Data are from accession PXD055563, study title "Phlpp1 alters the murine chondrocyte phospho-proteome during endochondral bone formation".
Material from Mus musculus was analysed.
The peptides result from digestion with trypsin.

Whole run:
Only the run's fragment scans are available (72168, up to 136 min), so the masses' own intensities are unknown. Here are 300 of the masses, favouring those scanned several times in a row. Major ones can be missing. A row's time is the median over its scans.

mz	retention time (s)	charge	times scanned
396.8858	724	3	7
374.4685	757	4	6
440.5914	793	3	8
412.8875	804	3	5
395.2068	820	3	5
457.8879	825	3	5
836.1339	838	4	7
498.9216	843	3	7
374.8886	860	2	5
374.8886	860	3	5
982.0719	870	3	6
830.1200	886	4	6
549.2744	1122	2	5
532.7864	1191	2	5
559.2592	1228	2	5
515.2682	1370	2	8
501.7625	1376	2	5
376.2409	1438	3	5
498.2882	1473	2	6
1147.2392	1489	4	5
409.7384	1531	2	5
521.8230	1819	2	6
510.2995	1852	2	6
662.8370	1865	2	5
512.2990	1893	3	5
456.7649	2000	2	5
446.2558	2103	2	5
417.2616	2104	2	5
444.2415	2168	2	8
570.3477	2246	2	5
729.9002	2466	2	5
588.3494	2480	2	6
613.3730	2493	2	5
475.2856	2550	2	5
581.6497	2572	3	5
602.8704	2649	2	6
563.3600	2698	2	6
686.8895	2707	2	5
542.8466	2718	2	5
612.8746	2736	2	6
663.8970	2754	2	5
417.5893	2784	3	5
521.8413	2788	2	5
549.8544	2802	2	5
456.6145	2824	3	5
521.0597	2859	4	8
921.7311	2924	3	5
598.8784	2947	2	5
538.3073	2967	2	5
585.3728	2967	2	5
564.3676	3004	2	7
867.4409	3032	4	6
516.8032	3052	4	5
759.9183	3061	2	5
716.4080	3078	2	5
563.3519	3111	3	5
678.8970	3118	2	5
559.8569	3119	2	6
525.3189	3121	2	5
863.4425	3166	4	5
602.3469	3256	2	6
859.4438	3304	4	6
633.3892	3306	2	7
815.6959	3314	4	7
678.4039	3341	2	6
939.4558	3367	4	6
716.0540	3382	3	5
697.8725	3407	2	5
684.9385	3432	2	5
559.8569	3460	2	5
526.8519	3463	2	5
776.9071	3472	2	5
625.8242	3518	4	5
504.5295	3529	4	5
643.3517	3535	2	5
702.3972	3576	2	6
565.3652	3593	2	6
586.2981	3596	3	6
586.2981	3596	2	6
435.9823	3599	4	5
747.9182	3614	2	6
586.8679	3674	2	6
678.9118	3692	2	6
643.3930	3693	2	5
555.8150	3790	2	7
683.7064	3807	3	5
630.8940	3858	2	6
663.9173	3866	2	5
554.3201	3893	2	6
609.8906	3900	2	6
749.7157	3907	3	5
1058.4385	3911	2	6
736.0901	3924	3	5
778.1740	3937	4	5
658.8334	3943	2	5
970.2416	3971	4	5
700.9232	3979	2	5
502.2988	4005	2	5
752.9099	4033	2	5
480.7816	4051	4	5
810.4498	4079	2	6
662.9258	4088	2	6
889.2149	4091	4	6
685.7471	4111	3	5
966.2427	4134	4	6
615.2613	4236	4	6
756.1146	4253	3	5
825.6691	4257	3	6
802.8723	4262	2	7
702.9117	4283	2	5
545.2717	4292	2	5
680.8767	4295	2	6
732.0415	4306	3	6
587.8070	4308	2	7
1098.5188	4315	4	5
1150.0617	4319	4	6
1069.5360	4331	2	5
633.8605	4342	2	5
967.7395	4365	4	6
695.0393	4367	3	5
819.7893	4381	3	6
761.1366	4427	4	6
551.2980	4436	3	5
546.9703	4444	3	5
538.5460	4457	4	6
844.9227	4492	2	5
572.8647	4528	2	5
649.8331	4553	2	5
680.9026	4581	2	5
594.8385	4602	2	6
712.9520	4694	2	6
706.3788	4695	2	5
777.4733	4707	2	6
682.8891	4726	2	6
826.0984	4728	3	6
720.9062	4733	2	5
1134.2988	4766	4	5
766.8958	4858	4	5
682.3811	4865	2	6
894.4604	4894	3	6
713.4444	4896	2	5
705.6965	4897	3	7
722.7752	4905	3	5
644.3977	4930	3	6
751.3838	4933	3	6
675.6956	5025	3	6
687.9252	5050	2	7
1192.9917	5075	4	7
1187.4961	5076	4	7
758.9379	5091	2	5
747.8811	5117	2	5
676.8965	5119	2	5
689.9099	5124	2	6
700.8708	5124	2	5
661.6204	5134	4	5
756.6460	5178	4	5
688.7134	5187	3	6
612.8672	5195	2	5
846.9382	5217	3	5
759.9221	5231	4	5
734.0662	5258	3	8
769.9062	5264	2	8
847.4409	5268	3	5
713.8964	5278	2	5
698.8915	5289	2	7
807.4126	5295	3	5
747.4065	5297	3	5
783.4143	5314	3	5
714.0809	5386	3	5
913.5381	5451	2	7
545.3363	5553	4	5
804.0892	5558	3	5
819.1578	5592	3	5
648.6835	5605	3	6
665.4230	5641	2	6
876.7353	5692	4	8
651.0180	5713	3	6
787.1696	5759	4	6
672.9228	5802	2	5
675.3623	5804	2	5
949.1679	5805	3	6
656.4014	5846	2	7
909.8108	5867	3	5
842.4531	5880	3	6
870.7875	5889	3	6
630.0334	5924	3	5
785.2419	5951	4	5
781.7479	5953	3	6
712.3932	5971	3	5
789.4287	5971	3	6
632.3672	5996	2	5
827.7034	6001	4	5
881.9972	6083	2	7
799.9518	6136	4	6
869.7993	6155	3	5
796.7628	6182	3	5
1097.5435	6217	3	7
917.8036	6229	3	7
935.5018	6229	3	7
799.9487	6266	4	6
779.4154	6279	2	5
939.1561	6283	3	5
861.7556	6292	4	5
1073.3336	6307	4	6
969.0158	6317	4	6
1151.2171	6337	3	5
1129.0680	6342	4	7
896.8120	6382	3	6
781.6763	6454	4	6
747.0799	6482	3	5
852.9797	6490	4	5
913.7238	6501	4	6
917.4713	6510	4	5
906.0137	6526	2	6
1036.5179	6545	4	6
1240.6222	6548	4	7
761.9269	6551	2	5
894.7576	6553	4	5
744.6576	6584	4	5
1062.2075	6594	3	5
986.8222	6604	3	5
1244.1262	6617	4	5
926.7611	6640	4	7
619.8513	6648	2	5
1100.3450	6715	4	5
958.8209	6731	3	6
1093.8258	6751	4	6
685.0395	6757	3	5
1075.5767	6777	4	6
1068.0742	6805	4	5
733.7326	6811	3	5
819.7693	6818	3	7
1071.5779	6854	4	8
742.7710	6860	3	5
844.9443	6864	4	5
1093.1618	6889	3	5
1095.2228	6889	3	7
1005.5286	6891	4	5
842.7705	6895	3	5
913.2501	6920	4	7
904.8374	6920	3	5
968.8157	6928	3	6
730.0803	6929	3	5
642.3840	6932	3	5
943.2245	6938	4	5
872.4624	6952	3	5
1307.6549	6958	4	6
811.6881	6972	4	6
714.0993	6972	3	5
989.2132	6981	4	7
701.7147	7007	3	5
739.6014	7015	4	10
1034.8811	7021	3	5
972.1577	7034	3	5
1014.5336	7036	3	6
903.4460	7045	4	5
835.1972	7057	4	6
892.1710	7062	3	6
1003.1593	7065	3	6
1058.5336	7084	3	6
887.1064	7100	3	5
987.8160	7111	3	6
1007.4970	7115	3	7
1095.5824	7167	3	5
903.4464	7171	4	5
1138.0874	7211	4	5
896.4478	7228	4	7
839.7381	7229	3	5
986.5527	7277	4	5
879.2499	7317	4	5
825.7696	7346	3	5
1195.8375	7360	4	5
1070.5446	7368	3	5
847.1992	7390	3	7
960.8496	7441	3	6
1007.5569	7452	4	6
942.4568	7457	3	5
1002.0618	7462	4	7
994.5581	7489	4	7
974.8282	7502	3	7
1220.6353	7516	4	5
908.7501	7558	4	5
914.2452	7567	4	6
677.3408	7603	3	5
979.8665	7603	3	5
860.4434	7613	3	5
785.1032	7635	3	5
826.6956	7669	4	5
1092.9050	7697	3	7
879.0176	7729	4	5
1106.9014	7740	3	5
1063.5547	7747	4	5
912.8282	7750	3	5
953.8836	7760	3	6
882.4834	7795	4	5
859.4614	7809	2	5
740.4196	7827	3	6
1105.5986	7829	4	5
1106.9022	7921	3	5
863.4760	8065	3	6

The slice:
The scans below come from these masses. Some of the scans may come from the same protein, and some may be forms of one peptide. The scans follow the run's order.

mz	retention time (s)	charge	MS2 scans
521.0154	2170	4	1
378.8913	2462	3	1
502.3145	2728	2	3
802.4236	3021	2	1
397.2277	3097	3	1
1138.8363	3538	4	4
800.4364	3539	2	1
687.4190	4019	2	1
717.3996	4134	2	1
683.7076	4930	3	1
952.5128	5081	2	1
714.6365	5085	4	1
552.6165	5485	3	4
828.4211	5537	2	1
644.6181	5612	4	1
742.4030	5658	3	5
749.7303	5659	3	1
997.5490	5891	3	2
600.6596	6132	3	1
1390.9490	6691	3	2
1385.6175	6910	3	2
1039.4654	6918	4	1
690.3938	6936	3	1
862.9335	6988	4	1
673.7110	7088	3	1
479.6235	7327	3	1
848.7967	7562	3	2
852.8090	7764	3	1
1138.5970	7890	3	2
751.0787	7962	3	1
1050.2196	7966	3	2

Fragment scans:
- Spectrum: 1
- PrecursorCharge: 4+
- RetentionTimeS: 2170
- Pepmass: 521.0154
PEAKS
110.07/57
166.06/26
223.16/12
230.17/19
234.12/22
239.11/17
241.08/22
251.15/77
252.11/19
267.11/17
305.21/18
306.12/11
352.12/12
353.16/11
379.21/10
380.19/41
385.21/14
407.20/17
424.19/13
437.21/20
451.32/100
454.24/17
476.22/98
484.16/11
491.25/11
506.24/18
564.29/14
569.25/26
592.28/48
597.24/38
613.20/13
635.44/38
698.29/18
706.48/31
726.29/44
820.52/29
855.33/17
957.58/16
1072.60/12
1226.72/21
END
Annotated peaks:
  451.32 y1 +K(+304.21)
  635.44 y3 +LA
  706.48 y4 +A
  820.52 y5 +N
  957.58 y6 +H
  1226.72 y9 +PAT
  251.15 b2 +IH
  380.19 b3 +E
  437.21 b4 +G
  597.24 b5 +C(+57.02)
  726.29 b6 +E
  855.33 b7 +E
  223.16 a2
  569.25 a5
  698.29 a6
  239.11 int(TH)
  252.11 int(HN)
  267.11 int(HE)
  353.16 int(THN)
  407.20 int(PATH)
  424.19 int(ATHN)
  484.16 int(HEGC(+57.02))
  592.28 int(PATHNA)
  110.07 immonium H
  305.21 tag ion
Proposed sequence: IHEGC(+57.02)EEPATHNALAK(+304.21), probability 99%

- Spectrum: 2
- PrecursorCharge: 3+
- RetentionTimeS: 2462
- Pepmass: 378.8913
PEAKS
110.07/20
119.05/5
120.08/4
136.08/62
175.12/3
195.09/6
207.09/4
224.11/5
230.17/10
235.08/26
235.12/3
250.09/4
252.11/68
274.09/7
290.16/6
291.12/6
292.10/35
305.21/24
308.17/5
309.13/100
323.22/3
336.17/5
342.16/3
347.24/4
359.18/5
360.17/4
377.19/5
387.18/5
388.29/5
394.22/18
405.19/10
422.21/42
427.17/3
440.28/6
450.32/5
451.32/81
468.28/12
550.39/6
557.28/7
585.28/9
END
Annotated peaks:
  451.32 y1 +K(+304.21)
  550.39 y2 +V
  252.11 b2 +NH
  309.13 b3 +G
  422.21 b4 +L
  585.28 b5 +Y
  235.08 b2-NH3
  291.12 b3-H2O
  292.10 b3-NH3
  405.19 b4-NH3
  224.11 a2
  394.22 a4
  557.28 a5
  195.09 int(HG)
  308.17 int(HGL)
  110.07 immonium H
  136.08 immonium Y
  305.21 tag ion
Proposed sequence: NHGLYVK(+304.21), probability 98%

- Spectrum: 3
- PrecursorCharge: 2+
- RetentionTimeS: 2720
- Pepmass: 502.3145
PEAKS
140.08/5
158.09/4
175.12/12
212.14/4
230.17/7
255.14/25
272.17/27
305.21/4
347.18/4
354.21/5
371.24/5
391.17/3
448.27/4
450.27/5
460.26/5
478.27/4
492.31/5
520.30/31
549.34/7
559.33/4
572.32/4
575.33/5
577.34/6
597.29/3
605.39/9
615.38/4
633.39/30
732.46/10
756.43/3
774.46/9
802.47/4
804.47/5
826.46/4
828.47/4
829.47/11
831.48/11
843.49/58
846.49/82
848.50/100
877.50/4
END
Annotated peaks:
  175.12 y1 +R
  272.17 y2 +P
  371.24 y3 +V
  520.30 b3 +(+304.21)-GGT
  633.39 b4 +I
  732.46 b5 +V
  158.09 y1-NH3
  255.14 y2-NH3
  354.21 y3-NH3
  615.38 b4-H2O
  492.31 a3
  605.39 a4
  305.21 tag ion
Proposed sequence: (+304.21)-GGTIVPR, probability 98%

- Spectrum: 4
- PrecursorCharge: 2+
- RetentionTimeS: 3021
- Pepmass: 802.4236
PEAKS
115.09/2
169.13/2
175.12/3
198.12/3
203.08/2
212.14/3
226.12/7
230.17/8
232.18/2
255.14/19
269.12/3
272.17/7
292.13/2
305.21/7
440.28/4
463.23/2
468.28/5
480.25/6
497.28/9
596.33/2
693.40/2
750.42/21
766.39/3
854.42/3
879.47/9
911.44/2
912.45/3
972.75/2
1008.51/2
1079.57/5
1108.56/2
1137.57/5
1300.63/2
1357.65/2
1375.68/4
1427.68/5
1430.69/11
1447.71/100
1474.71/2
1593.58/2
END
Annotated peaks:
  175.12 y1 +R
  272.17 y2 +P
  497.28 y4 +PQ
  693.40 y6 +PV
  750.42 y7 +G
  879.47 y8 +E
  468.28 b1 +(+304.21)-Y
  596.33 b2 +Q
  854.42 b4 +EE
  911.44 b5 +G
  255.14 y2-NH3
  480.25 y4-NH3
  440.28 a1
  305.21 tag ion
Proposed sequence: (+304.21)-YQEEGPVPQPR, probability 99%

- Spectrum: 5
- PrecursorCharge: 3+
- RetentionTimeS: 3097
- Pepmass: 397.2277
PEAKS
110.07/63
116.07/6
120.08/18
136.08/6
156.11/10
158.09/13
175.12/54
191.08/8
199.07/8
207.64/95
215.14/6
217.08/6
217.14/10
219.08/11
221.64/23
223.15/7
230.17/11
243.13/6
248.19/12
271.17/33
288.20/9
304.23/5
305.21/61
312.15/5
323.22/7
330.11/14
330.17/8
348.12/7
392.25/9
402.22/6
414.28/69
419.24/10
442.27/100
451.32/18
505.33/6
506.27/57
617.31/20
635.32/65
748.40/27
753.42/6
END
Annotated peaks:
  175.12 y1 +R
  288.20 y2 +I
  419.24 y3 +M
  506.27 y4 +S
  635.32 y5 +E
  748.40 y6 +I
  442.27 b1 +(+304.21)-H
  221.64 b1++
  158.09 y1-NH3
  271.17 y2-NH3
  402.22 y3-NH3
  617.31 y5-H2O
  753.42 b4-H2O
  414.28 a1
  191.08 int(SM-CO)
  199.07 int(ES-H2O)
  215.14 int(IE-CO)
  217.08 int(ES)
  219.08 int(SM)
  243.13 int(IE)
  312.15 int(IES-H2O)
  330.11 int(ESM-H2O)
  330.17 int(IES)
  348.12 int(ESM)
  110.07 immonium H
  305.21 tag ion
Proposed sequence: (+304.21)-HIESMIR, probability 99%

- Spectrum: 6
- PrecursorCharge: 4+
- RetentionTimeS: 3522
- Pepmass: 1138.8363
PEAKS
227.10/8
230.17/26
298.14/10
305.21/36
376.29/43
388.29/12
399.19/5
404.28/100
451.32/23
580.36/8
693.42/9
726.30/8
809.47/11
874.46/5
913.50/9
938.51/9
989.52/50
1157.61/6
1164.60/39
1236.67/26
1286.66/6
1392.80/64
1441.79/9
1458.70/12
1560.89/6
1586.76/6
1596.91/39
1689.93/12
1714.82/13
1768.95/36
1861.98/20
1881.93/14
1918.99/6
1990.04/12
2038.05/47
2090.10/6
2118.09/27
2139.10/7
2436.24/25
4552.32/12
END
Annotated peaks:
  451.32 y1 +K(+304.21)
  580.36 y2 +E
  809.47 y4 +TQ
  938.51 y5 +E
  1164.60 y7 +PE
  1596.91 y8 +K(+304.21)
  1768.95 y10 +GD
  2038.05 y13 +PGD
  2139.10 y14 +T
  2436.24 y17 +PEA
  404.28 b1 +(+304.21)-V
  1392.80 b7
  1560.89 b9 +PA
  1689.93 b10 +E
  376.29 a1
  4552.32 p
  227.10 int(PE)
  298.14 int(PAE)
  399.19 int(PEAT)
  874.46 int(PGDGDK(+304.21))
  989.52 int(PQESK(+304.21)D)
  305.21 tag ion
Proposed sequence: (+304.21)-VPQESK(+304.21)DPAEGNGAQPEATPGDGDK(+304.21)PEETQEK(+304.21), probability 90%

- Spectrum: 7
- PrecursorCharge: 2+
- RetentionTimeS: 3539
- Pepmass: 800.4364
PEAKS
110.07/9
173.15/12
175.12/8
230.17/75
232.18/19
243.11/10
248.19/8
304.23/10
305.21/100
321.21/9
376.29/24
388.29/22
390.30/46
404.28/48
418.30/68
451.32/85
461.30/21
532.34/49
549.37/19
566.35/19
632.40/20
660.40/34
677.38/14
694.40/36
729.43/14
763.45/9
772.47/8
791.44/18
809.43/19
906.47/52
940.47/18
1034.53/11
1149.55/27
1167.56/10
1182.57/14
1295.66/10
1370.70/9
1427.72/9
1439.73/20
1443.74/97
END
Annotated peaks:
  451.32 y1 +K(+304.21)
  566.35 y2 +D
  694.40 y3 +Q
  809.43 y4 +D
  940.47 y5 +M
  1182.57 y7 +NQ
  418.30 b1 +(+304.21)-L
  532.34 b2 +N
  660.40 b3 +Q
  791.44 b4 +M
  906.47 b5 +D
  1034.53 b6 +Q
  1149.55 b7 +D
  677.38 y3-NH3
  390.30 a1
  632.40 a3
  763.45 a4
  243.11 int(NQ)
  305.21 tag ion
Proposed sequence: (+304.21)-LNQMDQDK(+304.21), probability 99%

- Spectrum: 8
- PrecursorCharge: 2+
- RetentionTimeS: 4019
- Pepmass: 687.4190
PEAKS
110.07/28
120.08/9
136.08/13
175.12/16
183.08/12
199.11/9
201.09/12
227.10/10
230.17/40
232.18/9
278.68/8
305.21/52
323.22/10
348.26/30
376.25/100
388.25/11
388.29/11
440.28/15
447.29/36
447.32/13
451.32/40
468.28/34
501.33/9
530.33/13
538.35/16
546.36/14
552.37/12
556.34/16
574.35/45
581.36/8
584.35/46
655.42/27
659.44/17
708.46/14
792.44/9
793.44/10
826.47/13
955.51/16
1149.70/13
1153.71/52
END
Annotated peaks:
  451.32 y1 +K(+304.21)
  538.35 y2 +S
  708.46 y4 +GL
  501.33 b2-CH4SO
  655.42 p-CH4SO++
  305.21 tag ion
Proposed sequence: (+304.21)-M(+15.99)ITGLSK(+304.21), probability 90%

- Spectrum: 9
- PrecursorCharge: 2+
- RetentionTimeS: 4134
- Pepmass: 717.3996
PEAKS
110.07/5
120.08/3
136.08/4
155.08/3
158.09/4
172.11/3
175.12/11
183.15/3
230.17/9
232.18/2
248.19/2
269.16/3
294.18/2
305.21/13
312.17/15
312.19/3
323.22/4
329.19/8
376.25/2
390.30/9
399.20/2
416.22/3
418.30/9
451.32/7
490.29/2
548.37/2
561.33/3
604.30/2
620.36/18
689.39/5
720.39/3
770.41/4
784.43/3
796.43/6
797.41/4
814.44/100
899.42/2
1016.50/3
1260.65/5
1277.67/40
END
Annotated peaks:
  175.12 y1 +R
  329.19 y3 +PG
  416.22 y4 +S
  604.30 y6 +TS
  814.44 y8 +PL
  1016.50 y10 +SD
  418.30 b1 +(+304.21)-I
  620.36 b3 +SD
  158.09 y1-NH3
  312.17 y3-NH3
  399.20 y4-NH3
  796.43 y8-H2O
  797.41 y8-NH3
  390.30 a1
  155.08 int(PG)
  294.18 int(PLT-H2O)
  312.19 int(PLT)
  305.21 tag ion
Proposed sequence: (+304.21)-ISDPLTSSPGR, probability 99%
Another precursor seems to contribute: (+304.21)-AGGAQMGVM(+15.99)QGPMGPMGPR (3+), giving b3 490.29, b4 561.33, b5 689.39, y9 899.42

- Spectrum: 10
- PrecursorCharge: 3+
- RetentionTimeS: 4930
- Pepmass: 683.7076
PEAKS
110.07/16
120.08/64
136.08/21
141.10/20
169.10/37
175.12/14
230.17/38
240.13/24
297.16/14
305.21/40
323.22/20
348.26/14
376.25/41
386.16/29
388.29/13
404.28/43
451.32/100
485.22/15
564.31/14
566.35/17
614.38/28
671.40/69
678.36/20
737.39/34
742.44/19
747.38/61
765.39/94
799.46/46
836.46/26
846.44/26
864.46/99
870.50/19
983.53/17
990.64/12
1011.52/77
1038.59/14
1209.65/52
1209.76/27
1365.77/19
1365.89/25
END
Annotated peaks:
  451.32 y1 +K(+304.21)
  614.38 y2 +Y
  671.40 y3 +G
  742.44 y4 +A
  799.46 y5 +G
  870.50 y6 +A
  1038.59 y8 +PA
  404.28 b1 +(+304.21)-V
  564.31 b2 +C(+57.02)
  678.36 b4 +GG
  765.39 b5 +S
  864.46 b6 +V
  1011.52 b7 +F
  747.38 b5-H2O
  846.44 b6-H2O
  737.39 a5
  836.46 a6
  983.53 a7
  141.10 int(PA-CO)
  169.10 int(PA)
  240.13 int(PAA)
  297.16 int(PAAG)
  120.08 immonium F
  136.08 immonium Y
  305.21 tag ion
Proposed sequence: (+304.21)-VC(+57.02)GGSVFPAAGAGYK(+304.21), probability 99%

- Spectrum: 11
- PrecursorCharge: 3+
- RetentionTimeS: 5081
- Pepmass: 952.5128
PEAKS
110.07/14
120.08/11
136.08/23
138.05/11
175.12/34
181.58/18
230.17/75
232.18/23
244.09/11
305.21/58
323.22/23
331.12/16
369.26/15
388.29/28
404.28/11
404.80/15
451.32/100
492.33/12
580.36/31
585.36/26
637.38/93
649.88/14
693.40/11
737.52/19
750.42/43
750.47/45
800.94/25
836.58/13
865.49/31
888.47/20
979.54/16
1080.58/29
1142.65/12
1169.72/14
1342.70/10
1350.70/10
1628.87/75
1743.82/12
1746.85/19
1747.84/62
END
Annotated peaks:
  451.32 y1 +K(+304.21)
  580.36 y2 +E
  637.38 y3 +G
  750.47 y4 +L
  865.49 y5 +D
  979.54 y6 +N
  1080.58 y7 +T
  737.52 b1 +(+304.21)-K(+304.21)
  369.26 b1++
  836.58 b2 +V
  492.33 b3++ +F
  1169.72 b5 +GE
  585.36 b5++
  649.88 b6++ +E
  693.40 b7++ +S
  750.42 b8++ +N
  1628.87 b9 +E
  888.47 b10++ +F
  244.09 int(NE)
  331.12 int(ESN)
  120.08 immonium F
  305.21 tag ion
Proposed sequence: (+304.21)-K(+304.21)VFGEESNEFTNDLGEK(+304.21), probability 99%

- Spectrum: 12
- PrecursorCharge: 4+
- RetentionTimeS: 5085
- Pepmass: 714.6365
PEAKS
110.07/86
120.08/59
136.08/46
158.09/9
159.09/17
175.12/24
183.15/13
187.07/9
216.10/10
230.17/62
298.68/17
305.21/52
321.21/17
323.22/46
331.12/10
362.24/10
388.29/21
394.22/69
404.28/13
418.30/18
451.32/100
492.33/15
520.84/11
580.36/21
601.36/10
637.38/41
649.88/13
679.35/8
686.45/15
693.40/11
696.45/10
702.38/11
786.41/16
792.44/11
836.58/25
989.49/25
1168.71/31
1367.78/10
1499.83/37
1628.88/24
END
Same neutral mass as scan 11, at another charge and at about the same time. Recurring here: scan 11's b2, b3++, b6++, b7++, b9, y1, y2 and y3.
Annotated peaks:
  451.32 y1 +K(+304.21)
  580.36 y2 +E
  637.38 y3 +G
  836.58 b2 +(+304.21)-K(+304.21)V
  492.33 b3++ +F
  520.84 b4++ +G
  649.88 b6++ +EE
  693.40 b7++ +S
  1499.83 b8 +N
  1628.88 b9 +E
  1367.78 b7-H2O
  331.12 int(ESN)
  120.08 immonium F
  305.21 tag ion
Proposed sequence: (+304.21)-K(+304.21)VFGEESNEFTNDLGEK(+304.21), probability 95%

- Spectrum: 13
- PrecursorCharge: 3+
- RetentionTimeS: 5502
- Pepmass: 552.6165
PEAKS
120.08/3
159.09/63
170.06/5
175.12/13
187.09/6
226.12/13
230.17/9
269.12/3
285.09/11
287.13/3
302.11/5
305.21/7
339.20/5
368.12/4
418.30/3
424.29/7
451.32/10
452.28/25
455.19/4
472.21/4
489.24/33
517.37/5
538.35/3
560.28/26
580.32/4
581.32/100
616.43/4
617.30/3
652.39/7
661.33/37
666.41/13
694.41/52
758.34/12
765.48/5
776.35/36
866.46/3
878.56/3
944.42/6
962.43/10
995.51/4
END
Annotated peaks:
  175.12 y1 +R
  489.24 y4 +GQE
  560.28 y5 +A
  661.33 y6 +T
  776.35 y7 +D
  962.43 y8 +W
  452.28 b1 +(+304.21)-F
  581.32 b2 +E
  694.41 b3 +I
  995.51 b5 +WD
  287.13 y2-NH3
  472.21 y4-NH3
  758.34 y7-H2O
  944.42 y8-H2O
  424.29 a1
  666.41 a3
  302.11 int(WD)
  120.08 immonium F
  159.09 immonium W
  305.21 tag ion
Proposed sequence: (+304.21)-FEIWDTAGQER, probability 99%

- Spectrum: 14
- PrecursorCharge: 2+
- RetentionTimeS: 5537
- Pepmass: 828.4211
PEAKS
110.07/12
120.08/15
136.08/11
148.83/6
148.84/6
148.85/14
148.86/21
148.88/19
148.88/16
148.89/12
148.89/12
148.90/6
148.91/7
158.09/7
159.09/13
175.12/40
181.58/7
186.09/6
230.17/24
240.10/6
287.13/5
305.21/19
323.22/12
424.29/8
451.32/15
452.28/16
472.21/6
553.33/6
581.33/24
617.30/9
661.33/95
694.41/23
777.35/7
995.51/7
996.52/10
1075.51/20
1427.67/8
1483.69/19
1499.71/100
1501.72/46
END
The same neutral mass as scan 13, in a different charge state. Shared peaks include scan 13's b1, b2, b3, b5, y1 and y6.
Annotated peaks:
  175.12 y1 +R
  661.33 y6
  1075.51 y9 +IWD
  452.28 b1 +(+304.21)-F
  581.33 b2 +E
  694.41 b3 +I
  995.51 b5 +WD
  158.09 y1-NH3
  287.13 y2-NH3
  472.21 y4-NH3
  424.29 a1
  553.33 a2
  186.09 int(GQ)
  120.08 immonium F
  159.09 immonium W
  305.21 tag ion
Proposed sequence: (+304.21)-FEIWDTAGQER, probability 99%

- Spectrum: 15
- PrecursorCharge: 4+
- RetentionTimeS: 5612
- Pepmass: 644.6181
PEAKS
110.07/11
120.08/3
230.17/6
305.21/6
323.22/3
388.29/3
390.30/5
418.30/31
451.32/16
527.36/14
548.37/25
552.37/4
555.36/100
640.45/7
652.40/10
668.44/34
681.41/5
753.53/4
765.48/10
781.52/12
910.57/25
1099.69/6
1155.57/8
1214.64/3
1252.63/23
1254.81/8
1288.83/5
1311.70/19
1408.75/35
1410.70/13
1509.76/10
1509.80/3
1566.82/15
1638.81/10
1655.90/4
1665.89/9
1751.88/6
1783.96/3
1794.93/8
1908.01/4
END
Annotated peaks: -
Proposed sequence: unassigned

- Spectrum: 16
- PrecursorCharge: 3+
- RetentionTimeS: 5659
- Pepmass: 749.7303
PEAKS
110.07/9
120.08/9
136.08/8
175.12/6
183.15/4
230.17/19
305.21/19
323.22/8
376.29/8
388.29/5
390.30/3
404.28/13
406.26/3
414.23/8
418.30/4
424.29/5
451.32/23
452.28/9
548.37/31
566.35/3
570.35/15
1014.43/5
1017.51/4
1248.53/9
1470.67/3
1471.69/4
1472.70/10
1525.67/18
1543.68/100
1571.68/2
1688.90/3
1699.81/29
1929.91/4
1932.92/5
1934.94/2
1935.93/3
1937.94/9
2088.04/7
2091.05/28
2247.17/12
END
Annotated peaks:
  451.32 y1 +K(+304.21)
  548.37 y2 +P
  1017.51 y7
  452.28 b1 +(+304.21)-F
  1699.81 b14
  424.29 a1
  2247.17 p
  120.08 immonium F
  305.21 tag ion
Proposed sequence: (+304.21)-FSFSGSTLVSSSADPK(+304.21), carrying a sodium ion in place of a proton (+21.982 Da) at an undetermined site, probability 40%

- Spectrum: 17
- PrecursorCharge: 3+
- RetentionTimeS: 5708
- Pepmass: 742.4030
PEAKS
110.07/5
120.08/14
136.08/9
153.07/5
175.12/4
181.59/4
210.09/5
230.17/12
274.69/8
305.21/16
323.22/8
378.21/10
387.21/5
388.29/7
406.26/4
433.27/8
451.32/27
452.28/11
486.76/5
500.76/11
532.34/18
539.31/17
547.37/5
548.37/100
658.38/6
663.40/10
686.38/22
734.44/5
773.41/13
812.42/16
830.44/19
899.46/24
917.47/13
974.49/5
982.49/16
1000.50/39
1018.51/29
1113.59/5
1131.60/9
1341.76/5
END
Annotated peaks:
  451.32 y1 +K(+304.21)
  548.37 y2 +P
  274.69 y2++
  663.40 y3 +D
  734.44 y4 +A
  452.28 b1 +(+304.21)-F
  539.31 b2 +S
  686.38 b3 +F
  773.41 b4 +S
  830.44 b5 +G
  917.47 b6 +S
  1018.51 b7 +T
  1131.60 b8 +L
  812.42 b5-H2O
  899.46 b6-H2O
  1000.50 b7-H2O
  1113.59 b8-H2O
  658.38 a3
  120.08 immonium F
  305.21 tag ion
Proposed sequence: (+304.21)-FSFSGSTLVSSSADPK(+304.21), probability 99%

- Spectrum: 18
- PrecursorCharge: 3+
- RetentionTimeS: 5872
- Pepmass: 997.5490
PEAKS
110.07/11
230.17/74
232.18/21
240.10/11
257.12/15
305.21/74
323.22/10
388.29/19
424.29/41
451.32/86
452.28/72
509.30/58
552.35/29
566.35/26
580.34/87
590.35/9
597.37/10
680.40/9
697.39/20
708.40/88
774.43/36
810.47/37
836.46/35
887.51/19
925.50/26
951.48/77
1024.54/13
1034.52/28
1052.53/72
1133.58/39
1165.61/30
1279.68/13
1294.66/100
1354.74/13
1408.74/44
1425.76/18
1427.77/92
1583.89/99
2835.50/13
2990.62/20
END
Annotated peaks:
  451.32 y1 +K(+304.21)
  566.35 y2 +D
  697.39 y3 +M
  810.47 y4 +L
  925.50 y5 +D
  1583.89 y8 +PEK(+304.21)
  452.28 b1 +(+304.21)-F
  509.30 b2 +G
  580.34 b3 +A
  708.40 b4 +Q
  836.46 b5 +Q
  951.48 b6 +D
  1052.53 b7 +T
  1165.61 b8 +I
  1294.66 b9 +E
  1034.52 b7-H2O
  424.29 a1
  552.35 a3
  680.40 a4
  1024.54 a7
  2990.62 p
  257.12 int(QQ)
  774.43 int(PEK(+304.21)D)
  887.51 int(PEK(+304.21)DL)
  305.21 tag ion
Proposed sequence: (+304.21)-FGAQQDTIEIPEK(+304.21)DLMDK(+304.21), probability 99%

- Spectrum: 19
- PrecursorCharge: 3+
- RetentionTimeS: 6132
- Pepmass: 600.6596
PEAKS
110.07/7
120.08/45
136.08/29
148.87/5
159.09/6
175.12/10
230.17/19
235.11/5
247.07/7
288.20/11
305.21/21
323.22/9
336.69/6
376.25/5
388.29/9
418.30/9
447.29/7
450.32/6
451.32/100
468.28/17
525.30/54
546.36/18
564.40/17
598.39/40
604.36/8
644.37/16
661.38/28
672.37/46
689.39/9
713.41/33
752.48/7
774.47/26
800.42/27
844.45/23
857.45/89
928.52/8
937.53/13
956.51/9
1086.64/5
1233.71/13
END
Annotated peaks:
  451.32 y1 +K(+304.21)
  598.39 y2 +F
  713.41 y3 +D
  844.45 y4 +M
  468.28 b1 +(+304.21)-Y
  525.30 b2 +G
  672.37 b3 +F
  800.42 b4 +Q
  857.45 b5 +G
  956.51 b6 +V
  644.37 a3
  928.52 a6
  247.07 int(MD)
  120.08 immonium F
  136.08 immonium Y
  305.21 tag ion
Proposed sequence: (+304.21)-YGFQGVMDFK(+304.21), probability 99%
Another precursor seems to contribute: (+304.21)-EAVGIYISTLK(+304.21) (3+), giving y2 564.40, b3 604.36, b4 661.38, y4 752.48, b5 774.47, b6 937.53

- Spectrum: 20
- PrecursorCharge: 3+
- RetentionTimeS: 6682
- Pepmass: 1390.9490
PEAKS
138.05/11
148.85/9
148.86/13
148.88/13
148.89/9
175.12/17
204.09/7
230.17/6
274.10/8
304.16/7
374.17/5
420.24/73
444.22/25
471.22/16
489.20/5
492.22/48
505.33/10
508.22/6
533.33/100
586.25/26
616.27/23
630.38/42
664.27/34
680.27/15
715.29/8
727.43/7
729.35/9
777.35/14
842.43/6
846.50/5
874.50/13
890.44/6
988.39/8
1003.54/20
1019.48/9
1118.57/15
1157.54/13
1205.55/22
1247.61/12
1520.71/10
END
Annotated peaks:
  175.12 y1 +R
  304.16 y2 +E
  492.22 y4 +GM
  664.27 y6 +GD
  777.35 y7 +I
  890.44 y8 +L
  1019.48 y9 +E
  1205.55 y11 +GE
  420.24 b1 +(+304.21)-D
  533.33 b2 +L
  630.38 b3 +P
  727.43 b4 +P
  874.50 b5 +F
  1003.54 b6 +E
  1118.57 b7 +D
  1247.61 b8 +E
  1520.71 b11 +SEG
  505.33 a2
  846.50 a5
  274.10 int(SEG)
  374.17 int(PFE)
  471.22 int(PPFE)
  489.20 int(PFED)
  586.25 int(PPFED)
  715.29 int(PPFEDE)
Proposed sequence: (+304.21)-DLPPFEDESEGLLGTEGPM(+15.99)EEEEDGEELIGDGMER, probability 99%

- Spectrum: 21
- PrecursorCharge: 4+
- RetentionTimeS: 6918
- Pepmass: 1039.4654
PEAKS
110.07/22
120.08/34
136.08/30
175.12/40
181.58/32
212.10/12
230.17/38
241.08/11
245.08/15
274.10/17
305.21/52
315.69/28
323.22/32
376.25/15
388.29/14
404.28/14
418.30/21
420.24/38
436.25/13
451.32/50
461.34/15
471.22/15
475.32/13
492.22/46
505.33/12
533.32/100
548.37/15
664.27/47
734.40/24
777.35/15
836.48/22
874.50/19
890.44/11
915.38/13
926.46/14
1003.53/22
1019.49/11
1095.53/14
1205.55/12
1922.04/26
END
Against scan 20, this peptide measures about 15.99 Da lighter. The peaks in common include scan 20's b6, y1, y4, y6, y7, y8, y9 and y11.
Annotated peaks:
  175.12 y1 +R
  492.22 y4 +GME
  664.27 y6 +GD
  777.35 y7 +I
  890.44 y8 +L
  1019.49 y9 +E
  1205.55 y11 +GE
  420.24 b1 +(+304.21)-D
  533.32 b2 +L
  874.50 b5 +PPF
  1003.53 b6 +E
  505.33 a2
  245.08 int(ED)
  274.10 int(SEG)
  471.22 int(PPFE)
  120.08 immonium F
  305.21 tag ion
Proposed sequence: (+304.21)-DLPPFEDESEGLLGTEGPMEEEEDGEELIGDGMER, probability 90%

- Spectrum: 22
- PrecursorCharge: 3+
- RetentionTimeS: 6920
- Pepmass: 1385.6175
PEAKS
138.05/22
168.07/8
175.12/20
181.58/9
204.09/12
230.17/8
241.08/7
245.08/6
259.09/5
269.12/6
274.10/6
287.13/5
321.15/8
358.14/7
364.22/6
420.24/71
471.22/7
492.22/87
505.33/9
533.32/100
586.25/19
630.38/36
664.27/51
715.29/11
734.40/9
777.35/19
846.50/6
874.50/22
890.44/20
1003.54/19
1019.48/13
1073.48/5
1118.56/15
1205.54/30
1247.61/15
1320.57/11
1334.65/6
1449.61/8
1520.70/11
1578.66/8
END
Same neutral mass as scan 21, in a different charge state and at about the same time. The peaks in common include that scan's b6, y1, y4, y6, y7, y8, y9 and y11.
Annotated peaks:
  175.12 y1 +R
  492.22 y4 +GME
  664.27 y6 +GD
  777.35 y7 +I
  890.44 y8 +L
  1019.48 y9 +E
  1205.54 y11 +GE
  1320.57 y12 +D
  1449.61 y13 +E
  1578.66 y14 +E
  420.24 b1 +(+304.21)-D
  533.32 b2 +L
  630.38 b3 +P
  874.50 b5 +PF
  1003.54 b6 +E
  1118.56 b7 +D
  1247.61 b8 +E
  1334.65 b9 +S
  1520.70 b11 +EG
  287.13 y2-NH3
  505.33 a2
  846.50 a5
  241.08 int(EE-H2O)
  245.08 int(ED)
  259.09 int(EE)
  274.10 int(SEG)
  358.14 int(PME)
  471.22 int(PPFE)
  586.25 int(PPFED)
  715.29 int(PPFEDE)
Proposed sequence: (+304.21)-DLPPFEDESEGLLGTEGPMEEEEDGEELIGDGMER, probability 99%

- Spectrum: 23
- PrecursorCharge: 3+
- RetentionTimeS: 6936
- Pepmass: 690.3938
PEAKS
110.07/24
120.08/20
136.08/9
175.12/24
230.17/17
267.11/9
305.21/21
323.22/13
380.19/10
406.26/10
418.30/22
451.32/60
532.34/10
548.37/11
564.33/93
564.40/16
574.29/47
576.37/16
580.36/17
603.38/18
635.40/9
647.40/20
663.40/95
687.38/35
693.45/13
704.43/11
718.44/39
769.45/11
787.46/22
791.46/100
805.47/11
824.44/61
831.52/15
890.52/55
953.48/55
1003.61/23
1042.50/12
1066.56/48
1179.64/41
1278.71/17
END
Annotated peaks:
  175.12 y1 +R
  574.29 y5
  687.38 y6 +I
  824.44 y7 +H
  953.48 y8 +E
  1066.56 y9 +I
  1179.64 y10 +L
  1278.71 y11 +V
  406.26 b1 +(+304.21)-T
  564.33 b3 +SA
  663.40 b4 +V
  791.46 b5 +Q
  890.52 b6 +V
  1003.61 b7 +L
  635.40 a4
  267.11 int(EH)
  380.19 int(IEH)
  110.07 immonium H
  305.21 tag ion
Proposed sequence: (+304.21)-TSAVQVLIEHIGNLDR, probability 99%

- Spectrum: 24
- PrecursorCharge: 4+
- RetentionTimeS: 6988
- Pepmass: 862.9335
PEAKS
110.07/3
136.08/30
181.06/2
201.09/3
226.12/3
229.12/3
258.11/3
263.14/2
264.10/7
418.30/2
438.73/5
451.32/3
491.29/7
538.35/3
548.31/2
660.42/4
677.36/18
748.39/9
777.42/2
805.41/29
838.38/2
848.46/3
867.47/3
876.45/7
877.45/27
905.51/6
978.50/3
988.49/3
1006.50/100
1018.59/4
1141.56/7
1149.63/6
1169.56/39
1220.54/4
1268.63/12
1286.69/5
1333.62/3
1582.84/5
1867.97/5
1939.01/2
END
Annotated peaks:
  838.38 y6
  418.30 b1 +(+304.21)-L
  660.42 b3 +LE
  905.51 b5 +MN
  1018.59 b6 +L
  1149.63 b7 +M
  1286.69 b8 +H
  1582.84 b11 +APQ
  1867.97 b14 +VAD
  1939.01 b15 +A
  1220.54 y10-CH4SO
  1333.62 y11-CH4SO
  258.11 int(ADA)
  110.07 immonium H
  136.08 immonium Y
Proposed sequence: (+304.21)-LLEMNLMHAPQVADAILGNQM(+15.99)FTHYDR, probability 90%

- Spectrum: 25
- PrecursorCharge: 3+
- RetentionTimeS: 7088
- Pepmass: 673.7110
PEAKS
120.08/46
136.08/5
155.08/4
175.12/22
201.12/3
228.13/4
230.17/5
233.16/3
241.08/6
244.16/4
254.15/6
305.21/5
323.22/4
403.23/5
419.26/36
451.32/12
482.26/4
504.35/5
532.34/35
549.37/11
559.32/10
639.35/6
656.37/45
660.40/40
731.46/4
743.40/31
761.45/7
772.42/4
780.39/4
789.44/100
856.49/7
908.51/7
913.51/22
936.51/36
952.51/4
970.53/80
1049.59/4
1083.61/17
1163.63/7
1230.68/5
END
Annotated peaks:
  175.12 y1 +R
  403.23 y3 +LD
  559.32 y5 +GV
  656.37 y6 +P
  743.40 y7 +S
  856.49 y8 +L
  913.51 y9 +G
  970.53 y10 +G
  1083.61 y11 +L
  1230.68 y12 +F
  419.26 b1 +(+304.21)-N
  532.34 b2 +L
  660.40 b3 +Q
  789.44 b4 +E
  936.51 b5 +F
  1049.59 b6 +L
  1163.63 b8 +GG
  639.35 y6-NH3
  952.51 y10-H2O
  772.42 b4-NH3
  504.35 a2
  761.45 a4
  908.51 a5
  155.08 int(PG)
  201.12 int(LS)
  228.13 int(LGG)
  254.15 int(PGV)
  482.26 int(PGVLD)
  120.08 immonium F
  305.21 tag ion
Proposed sequence: (+304.21)-NLQEFLGGLSPGVLDR, probability 99%

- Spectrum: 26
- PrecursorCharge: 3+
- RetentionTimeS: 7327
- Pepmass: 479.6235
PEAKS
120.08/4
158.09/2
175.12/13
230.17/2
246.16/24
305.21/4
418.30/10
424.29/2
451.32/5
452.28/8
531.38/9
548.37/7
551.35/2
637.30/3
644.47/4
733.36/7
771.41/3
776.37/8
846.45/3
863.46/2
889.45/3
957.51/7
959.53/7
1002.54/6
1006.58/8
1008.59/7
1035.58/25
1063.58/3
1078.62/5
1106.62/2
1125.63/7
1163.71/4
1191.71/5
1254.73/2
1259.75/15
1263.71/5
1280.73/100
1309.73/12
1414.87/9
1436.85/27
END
Annotated peaks:
  175.12 y1 +R
  246.16 y2 +A
  418.30 b1 +(+304.21)-L
  531.38 b2 +L
  644.47 b3 +L
  1191.71 b7
  158.09 y1-NH3
  776.37 y6-NH3
  889.45 y7-NH3
  1002.54 y8-NH3
  1163.71 a7
  1436.85 p
  305.21 tag ion
Proposed sequence: (+304.21)-LLLPWLEAR with a sodium ion in place of a proton (+21.982 Da); the site is not settled, probability 90%

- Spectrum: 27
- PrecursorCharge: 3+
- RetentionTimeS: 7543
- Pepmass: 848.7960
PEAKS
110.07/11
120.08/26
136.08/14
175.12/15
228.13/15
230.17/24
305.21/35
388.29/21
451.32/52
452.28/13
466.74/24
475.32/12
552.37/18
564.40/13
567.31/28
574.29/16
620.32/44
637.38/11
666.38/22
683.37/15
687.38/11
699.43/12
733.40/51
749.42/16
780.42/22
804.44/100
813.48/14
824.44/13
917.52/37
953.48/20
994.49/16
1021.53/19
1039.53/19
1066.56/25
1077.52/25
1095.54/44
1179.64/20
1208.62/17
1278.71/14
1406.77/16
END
Compared with scan 23, the neutral mass is about 475.21 Da heavier. Shared peaks include scan 23's y1, y5, y6, y7, y8, y9, y10 and y11. Moved by the same mass: that scan's b3 to 1039.53 (b7 here).
Annotated peaks:
  175.12 y1 +R
  574.29 y5
  687.38 y6 +I
  824.44 y7 +H
  953.48 y8 +E
  1066.56 y9 +I
  1179.64 y10 +L
  1278.71 y11 +V
  1406.77 y12 +Q
  452.28 b1 +(+304.21)-F
  567.31 b2 +D
  666.38 b3 +V
  780.42 b4 +N
  1039.53 b7 +TSA
  1021.53 b7-H2O
  110.07 immonium H
  120.08 immonium F
  305.21 tag ion
Proposed sequence: (+304.21)-FDVNTSAVQVLIEHIGNLDR, probability 99%

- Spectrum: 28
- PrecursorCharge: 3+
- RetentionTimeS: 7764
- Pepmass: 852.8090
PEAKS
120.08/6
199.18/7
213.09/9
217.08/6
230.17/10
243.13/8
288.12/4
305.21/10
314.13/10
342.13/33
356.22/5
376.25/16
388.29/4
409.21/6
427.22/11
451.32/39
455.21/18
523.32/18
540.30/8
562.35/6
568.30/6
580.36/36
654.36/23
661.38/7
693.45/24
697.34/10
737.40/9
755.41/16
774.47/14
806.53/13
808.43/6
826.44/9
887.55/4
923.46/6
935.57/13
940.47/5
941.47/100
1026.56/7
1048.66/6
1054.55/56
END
Annotated peaks:
  451.32 y1 +K(+304.21)
  580.36 y2 +E
  693.45 y3 +L
  806.53 y4 +L
  935.57 y5 +E
  1048.66 y6 +I
  376.25 b1 +(+304.21)-A
  523.32 b2 +F
  654.36 b3 +M
  755.41 b4 +T
  826.44 b5 +A
  941.47 b6 +D
  1054.55 b7 +L
  562.35 y2-H2O
  737.40 b4-H2O
  808.43 b5-H2O
  923.46 b6-H2O
  1026.56 a7
  213.09 int(PN(+0.98))
  243.13 int(EL)
  288.12 int(TAD)
  342.13 int(PN(+0.98)E)
  356.22 int(ELI)
  455.21 int(LPN(+0.98)E)
  568.30 int(PN(+0.98)ELI)
  697.34 int(PN(+0.98)ELIE)
  120.08 immonium F
  305.21 tag ion
Proposed sequence: (+304.21)-AFMTADLPN(+0.98)ELIELLEK(+304.21), probability 90%

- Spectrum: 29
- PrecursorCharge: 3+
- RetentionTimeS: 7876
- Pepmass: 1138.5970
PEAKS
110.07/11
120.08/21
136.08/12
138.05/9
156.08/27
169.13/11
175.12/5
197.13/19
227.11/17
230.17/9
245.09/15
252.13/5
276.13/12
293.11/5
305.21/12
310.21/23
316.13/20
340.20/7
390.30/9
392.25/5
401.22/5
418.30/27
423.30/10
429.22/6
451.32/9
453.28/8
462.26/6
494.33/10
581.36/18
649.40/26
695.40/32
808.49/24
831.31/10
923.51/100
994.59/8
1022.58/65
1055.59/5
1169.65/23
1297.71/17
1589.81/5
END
Annotated peaks:
  156.08 y1 +H
  227.11 y2 +A
  340.20 y3 +L
  453.28 y4 +L
  649.40 y6 +PV
  1055.59 y10
  418.30 b1 +(+304.21)-L
  581.36 b2 +Y
  695.40 b3 +N
  808.49 b4 +L
  923.51 b5 +D
  1022.58 b6 +V
  1169.65 b7 +F
  1297.71 b8 +Q
  1589.81 b10 +YE
  390.30 a1
  994.59 a6
  169.13 int(VP-CO)
  197.13 int(VP)
  245.09 int(PM(+15.99))
  276.13 int(FQ)
  293.11 int(YE)
  310.21 int(PVL)
  316.13 int(PM(+15.99)A)
  423.30 int(PVLL)
  429.22 int(PM(+15.99)AL)
  494.33 int(PVLLA)
  110.07 immonium H
  120.08 immonium F
  136.08 immonium Y
  305.21 tag ion
Proposed sequence: (+304.21)-LYNLDVFQYELNNPM(+15.99)ALYGSVPVLLAH, probability 85%; else (+304.21)-LYNLDVFQYELNNP(+15.99)MALYGSVPVLLAH, probability 15%

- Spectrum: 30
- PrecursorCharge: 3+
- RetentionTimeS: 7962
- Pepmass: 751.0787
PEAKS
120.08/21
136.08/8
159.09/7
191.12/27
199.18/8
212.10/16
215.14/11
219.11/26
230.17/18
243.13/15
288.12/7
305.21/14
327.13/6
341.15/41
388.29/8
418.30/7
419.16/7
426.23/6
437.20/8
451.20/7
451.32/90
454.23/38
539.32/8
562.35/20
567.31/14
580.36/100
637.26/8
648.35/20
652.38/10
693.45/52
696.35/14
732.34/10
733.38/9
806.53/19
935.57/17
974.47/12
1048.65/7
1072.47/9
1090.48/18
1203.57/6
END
Against scan 28, this peptide measures about 305.19 Da lighter. Recurring here: that scan's y1, y2, y3, y4, y5 and y6.
Annotated peaks:
  451.32 y1 +K(+304.21)
  580.36 y2 +E
  693.45 y3 +L
  806.53 y4 +L
  935.57 y5 +E
  1048.65 y6 +I
  219.11 b2 +AF
  451.20 b4 +MT
  637.26 b6 +AD
  1090.48 b10
  1203.57 b11 +L
  562.35 y2-H2O
  732.34 b7-H2O
  1072.47 b10-H2O
  191.12 a2
  212.10 int(PN)
  215.14 int(EL-CO)
  243.13 int(EL)
  288.12 int(TAD)
  341.15 int(PNE)
  419.16 int(MTAD)
  454.23 int(LPNE)
  567.31 int(PNELI)
  696.35 int(PNELIE)
  120.08 immonium F
  305.21 tag ion
Proposed sequence: AFMTADLPNELIELLEK(+304.21), probability 99%

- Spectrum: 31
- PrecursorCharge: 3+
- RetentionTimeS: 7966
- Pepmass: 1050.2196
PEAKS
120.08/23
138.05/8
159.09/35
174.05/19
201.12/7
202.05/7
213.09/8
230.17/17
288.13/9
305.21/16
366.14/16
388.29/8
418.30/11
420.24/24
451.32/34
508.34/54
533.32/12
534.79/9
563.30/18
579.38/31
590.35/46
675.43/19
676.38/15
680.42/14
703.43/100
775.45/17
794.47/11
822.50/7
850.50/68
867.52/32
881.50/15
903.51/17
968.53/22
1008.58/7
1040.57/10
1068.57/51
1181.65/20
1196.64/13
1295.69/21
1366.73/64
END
Annotated peaks:
  451.32 y1 +K(+304.21)
  508.34 y2 +G
  579.38 y3 +A
  680.42 y4 +T
  794.47 y5 +N
  881.50 y6 +S
  968.53 y7 +S
  1196.64 y9 +DI
  420.24 b1 +(+304.21)-D
  533.32 b2 +L
  590.35 b3 +G
  703.43 b4 +I
  850.50 b5 +F
  1068.57 b6 +W(+31.99)
  1181.65 b7 +L
  1295.69 b8 +N
  1366.73 b9 +A
  675.43 a4
  822.50 a5
  1040.57 a6
  201.12 int(IS)
  288.13 int(TW)
  366.14 int(FW(+31.99))
  120.08 immonium F
  159.09 immonium W
  305.21 tag ion
Proposed sequence: (+304.21)-DLGIFW(+31.99)LNAAETWVDISSNTAGK(+304.21), probability 90%

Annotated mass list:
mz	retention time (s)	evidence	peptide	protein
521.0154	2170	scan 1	IHEGC(+57.02)EEPATHNALAK(+304.21)	Cltc
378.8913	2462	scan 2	NHGLYVK(+304.21)	Ganab
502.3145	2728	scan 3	(+304.21)-GGTIVPR	Ganab
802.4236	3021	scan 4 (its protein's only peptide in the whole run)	(+304.21)-YQEEGPVPQPR	Tjp2 (rests on one peptide)
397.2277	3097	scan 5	(+304.21)-HIESMIR	Mcm2
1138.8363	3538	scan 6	(+304.21)-VPQESK(+304.21)DPAEGNGAQPEATPGDGDK(+304.21)PEETQEK(+304.21)	Ganab
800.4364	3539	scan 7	(+304.21)-LNQMDQDK(+304.21)	Mcm2
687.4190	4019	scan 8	(+304.21)-M(+15.99)ITGLSK(+304.21)	Mcm2
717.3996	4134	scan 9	(+304.21)-ISDPLTSSPGR	Mcm2
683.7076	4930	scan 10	(+304.21)-VC(+57.02)GGSVFPAAGAGYK(+304.21)	Inpp1
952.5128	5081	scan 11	(+304.21)-K(+304.21)VFGEESNEFTNDLGEK(+304.21)	Inpp1
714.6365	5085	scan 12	(+304.21)-K(+304.21)VFGEESNEFTNDLGEK(+304.21)	Inpp1
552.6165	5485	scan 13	(+304.21)-FEIWDTAGQER	Rab5b (or a close relative)
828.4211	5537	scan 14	(+304.21)-FEIWDTAGQER	Rab5b (or a close relative)
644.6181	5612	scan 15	unknown	-
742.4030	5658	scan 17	(+304.21)-FSFSGSTLVSSSADPK(+304.21)	Ganab
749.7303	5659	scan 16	(+304.21)-FSFSGSTLVSSSADPK(+304.21) with a sodium ion in place of a proton (+21.982 Da) (unlocalised) (only a guess)	Ganab, if the peptide is right
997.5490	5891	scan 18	(+304.21)-FGAQQDTIEIPEK(+304.21)DLMDK(+304.21)	Mcm2
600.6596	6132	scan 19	(+304.21)-YGFQGVMDFK(+304.21)	Phyh
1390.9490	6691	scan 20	(+304.21)-DLPPFEDESEGLLGTEGPM(+15.99)EEEEDGEELIGDGMER	Mcm2
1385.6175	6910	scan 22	(+304.21)-DLPPFEDESEGLLGTEGPMEEEEDGEELIGDGMER	Mcm2
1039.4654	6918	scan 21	(+304.21)-DLPPFEDESEGLLGTEGPMEEEEDGEELIGDGMER	Mcm2
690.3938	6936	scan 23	(+304.21)-TSAVQVLIEHIGNLDR	Cltc
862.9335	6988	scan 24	(+304.21)-LLEMNLMHAPQVADAILGNQM(+15.99)FTHYDR	Cltc
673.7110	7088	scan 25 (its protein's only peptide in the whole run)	(+304.21)-NLQEFLGGLSPGVLDR	Gtf2h4 (rests on one peptide)
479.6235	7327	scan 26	(+304.21)-LLLPWLEAR and a sodium ion in place of a proton (+21.982 Da), position not fixed by the fragments	Cltc
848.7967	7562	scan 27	(+304.21)-FDVNTSAVQVLIEHIGNLDR	Cltc
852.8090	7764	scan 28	(+304.21)-AFMTADLPN(+0.98)ELIELLEK(+304.21)	Cltc
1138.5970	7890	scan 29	(+304.21)-LYNLDVFQYELNNPM(+15.99)ALYGSVPVLLAH (site uncertain)	Ganab
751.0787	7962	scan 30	AFMTADLPNELIELLEK(+304.21)	Cltc
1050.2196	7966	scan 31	(+304.21)-DLGIFW(+31.99)LNAAETWVDISSNTAGK(+304.21)	Ganab

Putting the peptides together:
- Scans 1, 23, 24, 26, 27, 28 and 30: 6 peptides of Clathrin heavy chain 1 (Cltc, Q68FD5). These scans cover residues 584-610, 857-881, 994-1010 and 1075-1094 of its 1675 residues.
- Scans 2, 3, 6, 17, 29 and 31: 6 peptides of Neutral alpha-glucosidase AB (Ganab, Q8BHN3). These scans cover residues 186-217, 279-305, 310-332, 485-491, 806-812 and 865-880 of its 944 residues. Scan 16 may belong here too.
- Scans 5, 7, 8, 9, 18, 20, 21 and 22: 6 peptides of DNA replication licensing factor MCM2 (Mcm2, P97310). These scans cover residues 20-30, 45-79, 463-469, 735-742, 766-772 and 851-868 of its 904 residues.
- Scans 10, 11 and 12: 2 peptides of Inositol polyphosphate 1-phosphatase (Inpp1, P49442). These scans cover residues 75-91 and 276-290 of its 396 residues.